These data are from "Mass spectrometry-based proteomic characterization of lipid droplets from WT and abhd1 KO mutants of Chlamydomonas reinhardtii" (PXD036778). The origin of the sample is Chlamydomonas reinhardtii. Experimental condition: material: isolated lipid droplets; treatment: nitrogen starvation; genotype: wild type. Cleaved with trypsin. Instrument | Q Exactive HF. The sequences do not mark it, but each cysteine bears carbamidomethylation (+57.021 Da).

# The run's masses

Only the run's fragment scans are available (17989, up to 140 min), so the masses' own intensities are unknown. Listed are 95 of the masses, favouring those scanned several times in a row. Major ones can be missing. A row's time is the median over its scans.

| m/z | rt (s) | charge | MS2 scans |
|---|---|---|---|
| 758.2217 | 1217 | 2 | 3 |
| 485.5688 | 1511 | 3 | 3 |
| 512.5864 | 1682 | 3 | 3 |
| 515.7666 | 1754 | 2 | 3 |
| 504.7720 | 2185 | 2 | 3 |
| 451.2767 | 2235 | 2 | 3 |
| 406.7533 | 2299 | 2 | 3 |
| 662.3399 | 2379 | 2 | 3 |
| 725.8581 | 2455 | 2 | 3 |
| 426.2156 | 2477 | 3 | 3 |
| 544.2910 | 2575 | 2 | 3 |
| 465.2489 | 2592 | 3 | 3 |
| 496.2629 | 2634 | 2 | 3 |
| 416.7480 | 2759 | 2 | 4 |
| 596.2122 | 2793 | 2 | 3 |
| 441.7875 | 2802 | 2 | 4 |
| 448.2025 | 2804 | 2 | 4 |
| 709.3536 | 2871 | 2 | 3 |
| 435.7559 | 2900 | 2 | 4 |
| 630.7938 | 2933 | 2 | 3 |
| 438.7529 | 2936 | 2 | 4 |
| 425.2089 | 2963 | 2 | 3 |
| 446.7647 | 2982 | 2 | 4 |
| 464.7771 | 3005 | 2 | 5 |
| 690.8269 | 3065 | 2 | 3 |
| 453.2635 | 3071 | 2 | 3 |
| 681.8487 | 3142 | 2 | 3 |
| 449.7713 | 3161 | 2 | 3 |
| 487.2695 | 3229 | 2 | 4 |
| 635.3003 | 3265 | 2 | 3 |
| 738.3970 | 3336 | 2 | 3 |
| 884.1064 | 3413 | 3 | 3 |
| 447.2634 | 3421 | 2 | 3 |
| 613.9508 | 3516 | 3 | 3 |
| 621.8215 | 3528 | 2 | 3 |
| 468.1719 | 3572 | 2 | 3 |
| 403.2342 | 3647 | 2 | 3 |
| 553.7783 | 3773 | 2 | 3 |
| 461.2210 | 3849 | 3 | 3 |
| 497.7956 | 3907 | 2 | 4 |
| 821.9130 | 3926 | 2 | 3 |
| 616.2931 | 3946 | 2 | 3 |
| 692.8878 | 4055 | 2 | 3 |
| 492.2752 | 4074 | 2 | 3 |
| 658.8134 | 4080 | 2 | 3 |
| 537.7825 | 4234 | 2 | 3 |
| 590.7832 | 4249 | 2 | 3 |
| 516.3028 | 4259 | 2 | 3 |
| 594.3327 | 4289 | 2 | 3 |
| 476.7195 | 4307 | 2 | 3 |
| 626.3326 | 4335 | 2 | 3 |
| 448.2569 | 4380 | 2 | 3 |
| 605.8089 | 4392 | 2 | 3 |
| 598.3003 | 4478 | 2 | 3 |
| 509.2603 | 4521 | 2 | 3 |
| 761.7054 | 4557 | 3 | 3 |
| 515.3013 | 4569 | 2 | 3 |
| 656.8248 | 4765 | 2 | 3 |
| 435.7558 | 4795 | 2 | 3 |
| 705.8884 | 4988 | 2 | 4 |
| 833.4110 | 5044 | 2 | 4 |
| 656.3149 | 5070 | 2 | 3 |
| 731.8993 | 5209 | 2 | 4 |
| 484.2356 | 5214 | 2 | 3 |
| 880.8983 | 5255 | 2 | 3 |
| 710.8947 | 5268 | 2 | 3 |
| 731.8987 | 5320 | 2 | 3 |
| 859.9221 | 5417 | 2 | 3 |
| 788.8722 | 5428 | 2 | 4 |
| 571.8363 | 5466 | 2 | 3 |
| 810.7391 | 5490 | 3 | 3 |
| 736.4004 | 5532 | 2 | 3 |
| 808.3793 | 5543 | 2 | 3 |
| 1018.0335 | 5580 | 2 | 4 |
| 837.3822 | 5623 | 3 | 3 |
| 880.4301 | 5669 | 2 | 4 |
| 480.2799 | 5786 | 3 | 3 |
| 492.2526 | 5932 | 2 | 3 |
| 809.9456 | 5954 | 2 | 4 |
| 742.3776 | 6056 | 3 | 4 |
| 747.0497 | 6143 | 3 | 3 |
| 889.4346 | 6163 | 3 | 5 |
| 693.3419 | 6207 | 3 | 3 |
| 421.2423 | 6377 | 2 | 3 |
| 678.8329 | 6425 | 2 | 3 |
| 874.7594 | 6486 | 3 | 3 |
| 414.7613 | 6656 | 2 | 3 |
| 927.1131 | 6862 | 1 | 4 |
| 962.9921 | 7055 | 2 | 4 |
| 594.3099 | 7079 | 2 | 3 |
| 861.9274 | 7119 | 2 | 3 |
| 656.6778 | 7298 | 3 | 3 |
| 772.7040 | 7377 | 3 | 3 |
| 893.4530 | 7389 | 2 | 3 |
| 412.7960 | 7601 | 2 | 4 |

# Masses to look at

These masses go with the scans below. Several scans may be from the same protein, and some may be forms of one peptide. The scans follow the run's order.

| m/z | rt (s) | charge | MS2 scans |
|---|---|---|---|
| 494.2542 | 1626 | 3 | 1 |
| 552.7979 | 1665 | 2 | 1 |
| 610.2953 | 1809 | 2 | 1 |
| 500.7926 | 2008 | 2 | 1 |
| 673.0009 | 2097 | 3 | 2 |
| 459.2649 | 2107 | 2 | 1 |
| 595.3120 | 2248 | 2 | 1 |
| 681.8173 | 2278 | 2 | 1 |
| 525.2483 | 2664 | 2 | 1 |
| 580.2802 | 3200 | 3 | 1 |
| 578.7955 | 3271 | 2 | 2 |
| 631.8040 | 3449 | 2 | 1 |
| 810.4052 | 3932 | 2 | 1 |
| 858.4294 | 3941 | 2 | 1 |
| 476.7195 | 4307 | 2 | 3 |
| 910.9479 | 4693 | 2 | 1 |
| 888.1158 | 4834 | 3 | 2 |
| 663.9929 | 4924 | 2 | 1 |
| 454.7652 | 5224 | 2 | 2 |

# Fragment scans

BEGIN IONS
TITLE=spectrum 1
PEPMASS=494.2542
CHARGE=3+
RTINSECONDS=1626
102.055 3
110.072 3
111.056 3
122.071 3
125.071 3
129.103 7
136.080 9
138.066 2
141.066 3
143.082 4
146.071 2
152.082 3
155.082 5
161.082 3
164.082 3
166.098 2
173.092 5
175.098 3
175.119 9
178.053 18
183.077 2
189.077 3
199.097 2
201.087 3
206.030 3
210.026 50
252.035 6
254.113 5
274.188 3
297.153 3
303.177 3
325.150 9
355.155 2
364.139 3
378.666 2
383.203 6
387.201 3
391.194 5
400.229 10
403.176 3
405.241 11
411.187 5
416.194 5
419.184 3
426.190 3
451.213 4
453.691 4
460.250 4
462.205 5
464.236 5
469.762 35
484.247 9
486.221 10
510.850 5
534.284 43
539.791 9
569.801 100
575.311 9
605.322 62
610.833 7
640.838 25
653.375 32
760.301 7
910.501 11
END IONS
Assignments: y1 (175.12), y3 (303.18), y4 (400.23), y7 (653.38), y8++ (405.24), y9++ (469.76), y10++ (534.28), y11++ (569.80), y12++ (605.32), y13++ (640.84), b2 (201.09), y4-NH3 (383.20), b2-H2O (183.08), b3-H2O (254.11), b4-H2O (325.15), a1 (102.06), a2 (173.09), internal AA (143.08), internal PG (155.08)
Peptide: EAAAAEERPGVPGAR
Reliability: 0.99

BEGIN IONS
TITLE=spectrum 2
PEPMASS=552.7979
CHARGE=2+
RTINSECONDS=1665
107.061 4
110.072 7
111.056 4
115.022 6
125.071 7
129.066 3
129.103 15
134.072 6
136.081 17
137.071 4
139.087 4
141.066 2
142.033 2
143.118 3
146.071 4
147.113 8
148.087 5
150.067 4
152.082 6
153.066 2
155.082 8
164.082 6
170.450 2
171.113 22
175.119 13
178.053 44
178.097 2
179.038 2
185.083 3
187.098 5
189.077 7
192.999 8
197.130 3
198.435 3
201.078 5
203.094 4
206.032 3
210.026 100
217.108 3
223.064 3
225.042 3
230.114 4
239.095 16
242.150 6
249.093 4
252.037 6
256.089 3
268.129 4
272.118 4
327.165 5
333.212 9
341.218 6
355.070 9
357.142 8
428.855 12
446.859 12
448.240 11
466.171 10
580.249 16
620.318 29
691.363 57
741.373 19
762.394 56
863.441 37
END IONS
Assignments: y1 (147.11), y3 (333.21), y4 (448.24), y6 (620.32), y7 (691.36), y8 (762.39), y9 (863.44), b2 (171.11), b3 (242.15), y1-H2O (129.10), a2 (143.12), internal GAT (230.11)
Peptide: LGATAATADSVK
Reliability: 0.99

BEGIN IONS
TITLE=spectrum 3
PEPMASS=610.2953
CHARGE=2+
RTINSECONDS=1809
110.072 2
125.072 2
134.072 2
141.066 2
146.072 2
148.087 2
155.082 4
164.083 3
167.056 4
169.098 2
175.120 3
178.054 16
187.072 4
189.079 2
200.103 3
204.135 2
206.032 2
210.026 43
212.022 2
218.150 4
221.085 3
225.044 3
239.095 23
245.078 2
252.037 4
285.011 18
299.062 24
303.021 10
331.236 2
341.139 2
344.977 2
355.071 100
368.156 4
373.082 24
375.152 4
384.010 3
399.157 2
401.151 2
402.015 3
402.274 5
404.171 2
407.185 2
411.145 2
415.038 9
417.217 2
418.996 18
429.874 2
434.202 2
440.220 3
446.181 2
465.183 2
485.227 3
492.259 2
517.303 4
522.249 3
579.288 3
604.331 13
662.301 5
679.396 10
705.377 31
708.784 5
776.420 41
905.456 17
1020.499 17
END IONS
Assignments: y2 (218.15), y3 (331.24), y4 (402.27), y5 (517.30), y6 (604.33), y7 (705.38), y8 (776.42), y9 (905.46), y10 (1020.50), b3 (200.10), internal ATSD (375.15)
Peptide: GAADEATSDALAK
Reliability: 0.99

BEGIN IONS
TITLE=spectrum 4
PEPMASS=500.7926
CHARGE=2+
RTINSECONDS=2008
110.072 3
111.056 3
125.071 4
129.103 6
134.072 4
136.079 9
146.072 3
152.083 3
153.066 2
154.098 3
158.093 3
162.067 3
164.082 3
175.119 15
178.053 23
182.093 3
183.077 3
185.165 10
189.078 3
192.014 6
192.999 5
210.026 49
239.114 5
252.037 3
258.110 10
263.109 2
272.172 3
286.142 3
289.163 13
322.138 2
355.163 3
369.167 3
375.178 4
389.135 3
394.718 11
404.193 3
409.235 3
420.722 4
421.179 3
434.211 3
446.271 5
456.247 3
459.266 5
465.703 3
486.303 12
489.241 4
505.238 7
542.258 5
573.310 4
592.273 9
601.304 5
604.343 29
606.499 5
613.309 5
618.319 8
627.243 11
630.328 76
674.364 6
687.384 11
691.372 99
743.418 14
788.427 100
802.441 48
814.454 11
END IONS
Assignments: nothing assigned
Peptide: no peptide assigned

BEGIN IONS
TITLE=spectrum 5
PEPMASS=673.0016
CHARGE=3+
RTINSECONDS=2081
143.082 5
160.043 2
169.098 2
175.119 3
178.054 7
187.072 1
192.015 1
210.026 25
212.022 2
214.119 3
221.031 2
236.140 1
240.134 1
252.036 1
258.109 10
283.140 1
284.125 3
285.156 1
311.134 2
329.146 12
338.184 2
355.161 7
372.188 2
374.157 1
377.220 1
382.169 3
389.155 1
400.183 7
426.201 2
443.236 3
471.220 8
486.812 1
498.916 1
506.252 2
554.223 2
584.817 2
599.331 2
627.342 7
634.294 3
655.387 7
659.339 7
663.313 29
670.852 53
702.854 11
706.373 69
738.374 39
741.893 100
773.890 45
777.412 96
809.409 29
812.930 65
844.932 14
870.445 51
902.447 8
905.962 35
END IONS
Assignments: y1 (175.12), y12++ (659.34), y13++ (702.85), y14++ (738.37), y15++ (773.89), y16++ (809.41), y17++ (844.93), y18++ (902.45), b2 (143.08), b3 (214.12), b4 (329.15), b5 (400.18), b6 (471.22), y3-NH3 (443.24), y5-NH3 (655.39), y12-CH4SO++ (627.34), y13-CH4SO++ (670.85), y14-CH4SO++ (706.37), y15-CH4SO++ (741.89), y16-CH4SO++ (777.41), y17-CH4SO++ (812.93), y18-CH4SO++ (870.45), b4-H2O (311.13), b5-H2O (382.17), a5 (372.19), internal AAD (258.11), internal AAAA (285.16)
Peptide: AAADAAAASGGQGM(ox)AQLVRER
Reliability: 0.90

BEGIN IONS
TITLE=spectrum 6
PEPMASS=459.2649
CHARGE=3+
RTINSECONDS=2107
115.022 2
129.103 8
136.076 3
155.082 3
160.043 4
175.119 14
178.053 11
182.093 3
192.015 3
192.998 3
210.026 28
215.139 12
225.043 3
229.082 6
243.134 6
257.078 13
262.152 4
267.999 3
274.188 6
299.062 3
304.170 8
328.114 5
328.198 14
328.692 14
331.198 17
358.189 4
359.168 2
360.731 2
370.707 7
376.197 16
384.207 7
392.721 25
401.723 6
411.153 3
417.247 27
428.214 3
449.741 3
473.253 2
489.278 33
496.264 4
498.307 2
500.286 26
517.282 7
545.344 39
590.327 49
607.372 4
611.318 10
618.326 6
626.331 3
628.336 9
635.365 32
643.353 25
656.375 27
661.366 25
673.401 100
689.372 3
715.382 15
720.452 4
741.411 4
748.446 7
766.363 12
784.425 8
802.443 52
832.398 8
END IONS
Assignments: y1 (175.12), y2 (274.19), y4 (500.29), y5 (628.34), y6 (741.41), b4 (498.31), b5 (635.37), b6 (748.45), y5-NH3 (611.32), b5-NH3 (618.33), a5 (607.37), a6 (720.45)
Peptide: LLRDHLQPEVR
Reliability: 0.90

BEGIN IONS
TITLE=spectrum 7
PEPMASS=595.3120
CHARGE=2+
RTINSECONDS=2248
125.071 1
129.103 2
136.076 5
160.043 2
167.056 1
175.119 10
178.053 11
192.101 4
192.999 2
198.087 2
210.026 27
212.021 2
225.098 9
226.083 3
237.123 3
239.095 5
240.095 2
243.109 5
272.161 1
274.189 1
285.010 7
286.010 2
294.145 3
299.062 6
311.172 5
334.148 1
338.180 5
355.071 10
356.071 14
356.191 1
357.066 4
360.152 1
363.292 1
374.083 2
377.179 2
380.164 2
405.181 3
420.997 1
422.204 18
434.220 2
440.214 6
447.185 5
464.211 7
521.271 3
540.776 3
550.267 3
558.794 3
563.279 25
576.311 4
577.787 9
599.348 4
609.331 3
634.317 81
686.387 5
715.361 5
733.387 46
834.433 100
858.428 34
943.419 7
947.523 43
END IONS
Assignments: y1 (175.12), y3 (377.18), y4 (464.21), y5 (563.28), y6 (634.32), y7 (733.39), y8 (834.43), y9 (947.52), b2 (243.11), b3 (356.19), y3-NH3 (360.15), y4-NH3 (447.19), b2-H2O (225.10), b2-NH3 (226.08), b3-H2O (338.18), b4-NH3 (440.21), b6-H2O (609.33), internal TVA (272.16)
Peptide: QNITVAVSSDR
Reliability: 0.99

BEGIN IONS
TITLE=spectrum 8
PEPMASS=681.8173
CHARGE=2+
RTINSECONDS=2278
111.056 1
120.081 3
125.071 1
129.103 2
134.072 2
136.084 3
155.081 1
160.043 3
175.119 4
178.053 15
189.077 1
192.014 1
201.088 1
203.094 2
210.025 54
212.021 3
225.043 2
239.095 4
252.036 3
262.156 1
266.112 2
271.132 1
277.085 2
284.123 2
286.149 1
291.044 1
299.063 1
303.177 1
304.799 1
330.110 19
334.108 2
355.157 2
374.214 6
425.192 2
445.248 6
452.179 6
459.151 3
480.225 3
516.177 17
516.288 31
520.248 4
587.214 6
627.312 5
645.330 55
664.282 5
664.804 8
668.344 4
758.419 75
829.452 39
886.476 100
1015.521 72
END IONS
Assignments: y1 (175.12), y2 (303.18), y3 (374.21), y4 (445.25), y5 (516.29), y6 (645.33), y7 (758.42), y8 (829.45), y9 (886.48), y10 (1015.52), b2 (201.09), y2-NH3 (286.15), y6-H2O (627.31), b3-CH4SO (284.12), b3-H2O (330.11), b4-H2O (459.15), b5-H2O (516.18), b6-H2O (587.21), internal M(ox)E (277.09), internal M(ox)EG (334.11)
Peptide: EAM(ox)EGALEAAAQR
Reliability: 0.99

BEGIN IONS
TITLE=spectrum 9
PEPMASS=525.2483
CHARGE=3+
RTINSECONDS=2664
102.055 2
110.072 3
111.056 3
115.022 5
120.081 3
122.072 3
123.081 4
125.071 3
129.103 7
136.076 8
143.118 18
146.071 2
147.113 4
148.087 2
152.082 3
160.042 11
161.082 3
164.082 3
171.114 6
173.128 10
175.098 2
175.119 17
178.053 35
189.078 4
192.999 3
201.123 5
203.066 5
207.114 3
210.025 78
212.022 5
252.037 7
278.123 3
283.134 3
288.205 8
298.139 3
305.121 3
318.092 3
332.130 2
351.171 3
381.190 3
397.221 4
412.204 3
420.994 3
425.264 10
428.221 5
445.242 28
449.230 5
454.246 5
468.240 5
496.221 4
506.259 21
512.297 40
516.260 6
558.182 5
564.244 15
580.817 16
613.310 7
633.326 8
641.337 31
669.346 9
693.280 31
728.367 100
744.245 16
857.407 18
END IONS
Assignments: nothing assigned
Peptide: unassigned

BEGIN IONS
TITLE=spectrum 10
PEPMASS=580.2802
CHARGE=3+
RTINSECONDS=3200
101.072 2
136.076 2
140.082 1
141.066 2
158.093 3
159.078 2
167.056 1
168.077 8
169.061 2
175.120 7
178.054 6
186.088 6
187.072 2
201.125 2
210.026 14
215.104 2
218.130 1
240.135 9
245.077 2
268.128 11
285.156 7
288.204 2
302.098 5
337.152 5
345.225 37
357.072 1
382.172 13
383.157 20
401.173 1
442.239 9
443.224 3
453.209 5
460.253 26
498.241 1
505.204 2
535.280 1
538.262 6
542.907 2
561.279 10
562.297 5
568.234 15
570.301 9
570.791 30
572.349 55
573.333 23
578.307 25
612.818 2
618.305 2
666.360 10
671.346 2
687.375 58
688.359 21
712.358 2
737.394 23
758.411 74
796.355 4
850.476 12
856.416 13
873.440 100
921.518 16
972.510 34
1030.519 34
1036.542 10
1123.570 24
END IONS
Relative to scan 3, the neutral mass is about 519.24 Da heavier. Shifted by that mass: scan 3's y2 to 737.39 (y6 here), y3 to 850.48 (y7 here), y4 to 921.52 (y8 here), y5 to 1036.54 (y9 here), y6 to 1123.57 (y10 here).
Assignments: y1 (175.12), y4 (538.26), y5 (666.36), y6 (737.39), y7 (850.48), y8 (921.52), y9 (1036.54), y10 (1123.57), y10++ (562.30), y11++ (612.82), y1-NH3 (158.09), a2 (101.07), imm(Y) (136.08)
Peptide: GAADEATSDALAKEYAR
Reliability: 0.90
Probable co-eluting peptide: QGVDADINGLR, charge 2, m/z 579.30; its peaks: b2 (186.09), b3 (285.16), y2 (288.20), y3 (345.23), y5 (572.35), y6 (687.38), y8 (873.44), y9 (972.51)

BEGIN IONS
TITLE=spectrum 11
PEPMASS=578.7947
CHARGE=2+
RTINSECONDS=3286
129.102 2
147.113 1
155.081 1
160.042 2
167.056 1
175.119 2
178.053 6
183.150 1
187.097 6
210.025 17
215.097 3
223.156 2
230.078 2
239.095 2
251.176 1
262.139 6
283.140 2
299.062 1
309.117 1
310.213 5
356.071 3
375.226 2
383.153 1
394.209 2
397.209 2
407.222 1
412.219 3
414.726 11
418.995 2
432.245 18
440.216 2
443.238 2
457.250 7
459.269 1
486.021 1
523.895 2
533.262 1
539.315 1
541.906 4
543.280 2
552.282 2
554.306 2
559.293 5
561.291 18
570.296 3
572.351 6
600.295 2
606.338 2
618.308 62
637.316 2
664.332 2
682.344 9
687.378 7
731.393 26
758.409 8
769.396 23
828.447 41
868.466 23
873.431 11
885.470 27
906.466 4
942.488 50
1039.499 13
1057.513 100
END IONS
Assignments: nothing assigned
Peptide: unknown

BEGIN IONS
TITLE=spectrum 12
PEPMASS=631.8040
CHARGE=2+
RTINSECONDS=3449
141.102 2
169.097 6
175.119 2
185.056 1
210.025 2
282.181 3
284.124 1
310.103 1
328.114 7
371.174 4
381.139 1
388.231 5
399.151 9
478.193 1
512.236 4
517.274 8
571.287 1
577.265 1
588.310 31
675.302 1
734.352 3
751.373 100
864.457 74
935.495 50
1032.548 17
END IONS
Assignments: y1 (175.12), y3 (388.23), y4 (517.27), y5 (588.31), y6 (751.37), y7 (864.46), y8 (935.50), y9 (1032.55), b3 (328.11), b4 (399.15), b5 (512.24), b6 (675.30), y5-NH3 (571.29), y6-NH3 (734.35), b3-H2O (310.10), b4-H2O (381.14), internal PA-CO (141.10), internal PA (169.10), internal PAL (282.18), internal DPA (284.12), internal YAEN (478.19)
Peptide: DDPALYAENVR
Reliability: 0.99

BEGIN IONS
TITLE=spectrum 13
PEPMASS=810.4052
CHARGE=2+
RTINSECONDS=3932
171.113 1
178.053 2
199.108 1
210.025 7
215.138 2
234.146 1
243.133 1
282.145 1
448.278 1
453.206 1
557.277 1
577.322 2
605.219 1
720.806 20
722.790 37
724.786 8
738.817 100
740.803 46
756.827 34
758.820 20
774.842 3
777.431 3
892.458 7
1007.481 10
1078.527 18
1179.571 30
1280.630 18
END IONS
Assignments: y2 (234.15), y4 (448.28), y5 (577.32), y7 (777.43), y8 (892.46), y9 (1007.48), y10 (1078.53), y11 (1179.57), y12 (1280.63), b2 (243.13), a2 (215.14)
Peptide: LEPTTADDSLELTSK
Reliability: 0.99

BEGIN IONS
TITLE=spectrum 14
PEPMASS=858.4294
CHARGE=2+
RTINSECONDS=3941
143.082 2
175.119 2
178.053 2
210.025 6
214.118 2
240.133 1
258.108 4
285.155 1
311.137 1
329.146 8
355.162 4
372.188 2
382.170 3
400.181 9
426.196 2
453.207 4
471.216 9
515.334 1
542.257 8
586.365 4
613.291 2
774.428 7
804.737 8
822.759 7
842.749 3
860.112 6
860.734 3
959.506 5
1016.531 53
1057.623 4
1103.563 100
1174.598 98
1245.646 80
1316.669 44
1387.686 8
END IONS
Relative to scan 5, the neutral mass is about 301.14 Da lighter. Shared peaks include scan 5's b2, b3, b4, b5, b6 and y1.
Assignments: y1 (175.12), y4 (515.33), y5 (586.37), y7 (774.43), y9 (959.51), y10 (1016.53), y11 (1103.56), y12 (1174.60), y13 (1245.65), y14 (1316.67), b2 (143.08), b3 (214.12), b4 (329.15), b5 (400.18), b6 (471.22), b7 (542.26), b8 (613.29), b4-H2O (311.14), b5-H2O (382.17), b6-H2O (453.21), a5 (372.19), internal AAD (258.11), internal AAAA (285.16)
Peptide: AAADAAAASGGQGMAQLVR
Reliability: 0.99

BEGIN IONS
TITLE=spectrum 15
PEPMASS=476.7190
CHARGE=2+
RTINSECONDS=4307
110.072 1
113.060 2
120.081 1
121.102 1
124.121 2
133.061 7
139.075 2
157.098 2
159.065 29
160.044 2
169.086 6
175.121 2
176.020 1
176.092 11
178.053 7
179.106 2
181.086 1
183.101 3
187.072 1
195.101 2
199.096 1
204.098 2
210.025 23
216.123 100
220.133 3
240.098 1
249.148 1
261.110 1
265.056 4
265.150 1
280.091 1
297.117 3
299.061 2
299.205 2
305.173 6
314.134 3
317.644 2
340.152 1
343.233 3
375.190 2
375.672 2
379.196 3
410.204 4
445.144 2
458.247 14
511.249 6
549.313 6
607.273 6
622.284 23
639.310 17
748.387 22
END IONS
Assignments: nothing assigned
Peptide: unknown

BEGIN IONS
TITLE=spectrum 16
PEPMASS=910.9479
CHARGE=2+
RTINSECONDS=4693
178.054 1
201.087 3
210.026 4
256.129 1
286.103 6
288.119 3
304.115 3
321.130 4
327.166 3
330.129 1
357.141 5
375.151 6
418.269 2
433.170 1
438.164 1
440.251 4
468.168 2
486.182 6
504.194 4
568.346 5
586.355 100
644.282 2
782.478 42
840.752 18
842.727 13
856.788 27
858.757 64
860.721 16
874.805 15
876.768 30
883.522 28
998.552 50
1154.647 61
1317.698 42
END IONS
Assignments: y4 (418.27), y6 (586.36), y8 (782.48), y9 (883.52), y10 (998.55), y12 (1154.65), y13 (1317.70), b3 (304.12), b4 (375.15), b5 (504.19), y6-H2O (568.35), b3-H2O (286.10), b4-H2O (357.14), b5-H2O (486.18), internal EA (201.09), internal PAS (256.13), internal SEA (288.12), internal PASA (327.17), internal EAE (330.13), internal PASAL (440.25)
Peptide: SSEAEYGVDTPVPASALK
Reliability: 0.99

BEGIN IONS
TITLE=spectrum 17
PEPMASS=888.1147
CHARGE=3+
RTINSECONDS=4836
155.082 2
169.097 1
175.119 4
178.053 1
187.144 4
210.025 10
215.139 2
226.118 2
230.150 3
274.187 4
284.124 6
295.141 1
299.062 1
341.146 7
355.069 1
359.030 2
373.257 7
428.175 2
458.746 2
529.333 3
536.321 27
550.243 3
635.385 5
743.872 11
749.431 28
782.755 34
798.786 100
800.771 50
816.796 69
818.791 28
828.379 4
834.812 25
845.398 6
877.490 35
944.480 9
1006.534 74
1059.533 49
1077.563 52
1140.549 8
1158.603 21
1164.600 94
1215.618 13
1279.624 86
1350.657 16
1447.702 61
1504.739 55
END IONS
Assignments: y1 (175.12), y2 (274.19), y3 (373.26), y4 (536.32), y5 (635.39), y6 (749.43), y7 (877.49), y8 (1006.53), y9 (1077.56), y10 (1164.60), y11 (1279.62), y12 (1350.66), y13 (1447.70), y14 (1504.74), b2 (215.14), b10 (1059.53), b11 (1158.60), b12 (1215.62), y14-H2O++ (743.87), a2 (187.14), internal GP (155.08), internal PA (169.10), internal GPA (226.12), internal TK (230.15), internal PAD (284.12), internal GPAD (341.15)
Peptide: TLTKGENSIDVGPADSAEQNVYVVR
Reliability: 0.99

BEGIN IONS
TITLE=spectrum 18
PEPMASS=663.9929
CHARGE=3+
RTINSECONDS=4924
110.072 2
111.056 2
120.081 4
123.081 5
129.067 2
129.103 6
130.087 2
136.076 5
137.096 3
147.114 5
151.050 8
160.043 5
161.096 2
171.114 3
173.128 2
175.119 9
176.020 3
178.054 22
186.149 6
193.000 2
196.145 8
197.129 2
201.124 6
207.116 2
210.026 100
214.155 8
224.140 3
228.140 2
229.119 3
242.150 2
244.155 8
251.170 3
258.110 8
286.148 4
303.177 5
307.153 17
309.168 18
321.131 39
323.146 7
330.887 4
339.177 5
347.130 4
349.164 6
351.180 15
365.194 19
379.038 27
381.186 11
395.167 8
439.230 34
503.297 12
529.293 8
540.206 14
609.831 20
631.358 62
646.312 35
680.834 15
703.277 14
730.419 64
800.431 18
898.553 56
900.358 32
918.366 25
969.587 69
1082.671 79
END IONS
Assignments: y1 (175.12), y2 (303.18), y4 (503.30), y5 (631.36), y6 (730.42), b5 (540.21), b6 (703.28), b8 (918.37), y2-NH3 (286.15), b8-H2O (900.36), imm(H) (110.07), imm(Y) (136.08)
Peptide: (ac)-SSDAHYQSAASLVQTVQR
Reliability: 0.90

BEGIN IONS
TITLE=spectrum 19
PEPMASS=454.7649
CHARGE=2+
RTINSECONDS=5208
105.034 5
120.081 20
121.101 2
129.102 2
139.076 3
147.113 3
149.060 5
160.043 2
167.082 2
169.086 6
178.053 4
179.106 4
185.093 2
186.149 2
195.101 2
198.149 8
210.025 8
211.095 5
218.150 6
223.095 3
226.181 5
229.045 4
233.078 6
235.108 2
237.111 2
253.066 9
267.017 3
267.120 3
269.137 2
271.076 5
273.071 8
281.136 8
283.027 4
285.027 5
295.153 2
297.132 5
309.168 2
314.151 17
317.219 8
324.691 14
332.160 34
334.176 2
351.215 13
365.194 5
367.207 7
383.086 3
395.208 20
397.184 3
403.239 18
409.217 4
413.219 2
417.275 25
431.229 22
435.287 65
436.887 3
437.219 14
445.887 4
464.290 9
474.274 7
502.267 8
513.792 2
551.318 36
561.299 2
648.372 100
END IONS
Assignments: y1 (147.11), y2 (218.15), y3 (317.22), y4 (464.29), y5 (551.32), y6 (648.37), y6++ (324.69), y1-H2O (129.10), internal FPS-H2O (314.15), internal FPS (332.16), internal SFV (334.18), internal PSFV (431.23), internal PSFVA (502.27), imm(F) (120.08)
Peptide: LFPSFVAK
Reliability: 0.99

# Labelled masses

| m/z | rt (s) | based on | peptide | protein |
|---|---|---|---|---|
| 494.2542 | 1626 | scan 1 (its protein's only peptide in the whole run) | EAAAAEERPGVPGAR | Uncharacterized protein (A0A2K3D358) (rests on one peptide) |
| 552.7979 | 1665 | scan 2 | LGATAATADSVK | Uncharacterized protein (A8HTX7) |
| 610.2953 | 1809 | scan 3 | GAADEATSDALAK | Uncharacterized protein (A8HTX7) |
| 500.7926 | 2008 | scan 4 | no label | - |
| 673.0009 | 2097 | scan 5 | AAADAAAASGGQGM(ox)AQLVRER | Phospholipid/glycerol acyltransferase domain-containing protein (A0A2K3CPD5) |
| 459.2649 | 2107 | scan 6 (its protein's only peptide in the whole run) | LLRDHLQPEVR | Uncharacterized protein (A0A2K3DG91) (rests on one peptide) |
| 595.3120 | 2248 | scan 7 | QNITVAVSSDR | F-ATPase gamma subunit (A0A2K3CWG2) |
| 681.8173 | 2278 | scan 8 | EAM(ox)EGALEAAAQR | Uncharacterized protein (A8HUC9) |
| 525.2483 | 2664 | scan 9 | no label | - |
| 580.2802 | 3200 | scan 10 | GAADEATSDALAKEYAR | Uncharacterized protein (A8HTX7) |
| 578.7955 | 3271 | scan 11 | no label | - |
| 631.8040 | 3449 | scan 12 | DDPALYAENVR | Phospholipid/glycerol acyltransferase domain-containing protein (A0A2K3CPD5) |
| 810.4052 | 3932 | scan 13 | LEPTTADDSLELTSK | Uncharacterized protein (A8HTX7) |
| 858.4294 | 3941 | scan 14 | AAADAAAASGGQGMAQLVR | Phospholipid/glycerol acyltransferase domain-containing protein (A0A2K3CPD5) |
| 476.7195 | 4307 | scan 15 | no label | - |
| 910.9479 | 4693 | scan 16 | SSEAEYGVDTPVPASALK | Mitochondrial NADH:ubiquinone oxidoreductase 23 kDa subunit (Q6QAY4) |
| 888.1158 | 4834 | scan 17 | TLTKGENSIDVGPADSAEQNVYVVR | Phosphoglycerate mutase-like protein (A0A2K3DWR3) |
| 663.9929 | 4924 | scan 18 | (ac)-SSDAHYQSAASLVQTVQR | dolichyl-diphosphooligosaccharide--protein glycotransferase (A0A2K3DJV9) |
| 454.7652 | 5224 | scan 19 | LFPSFVAK | Phospholipid/glycerol acyltransferase domain-containing protein (A0A2K3CPD5) |

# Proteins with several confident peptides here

- Scans 2, 3, 10 and 13: 4 peptides of Uncharacterized protein (CHLRE_13g581600v5, A8HTX7). These scans cover residues 67-81, 140-151 and 220-236 of its 325 residues.
- Scans 5, 12, 14 and 19: 4 peptides of Phospholipid/glycerol acyltransferase domain-containing protein (CHLRE_17g707300v5, A0A2K3CPD5). These scans cover residues 148-155, 192-212 and 307-317 of its 386 residues.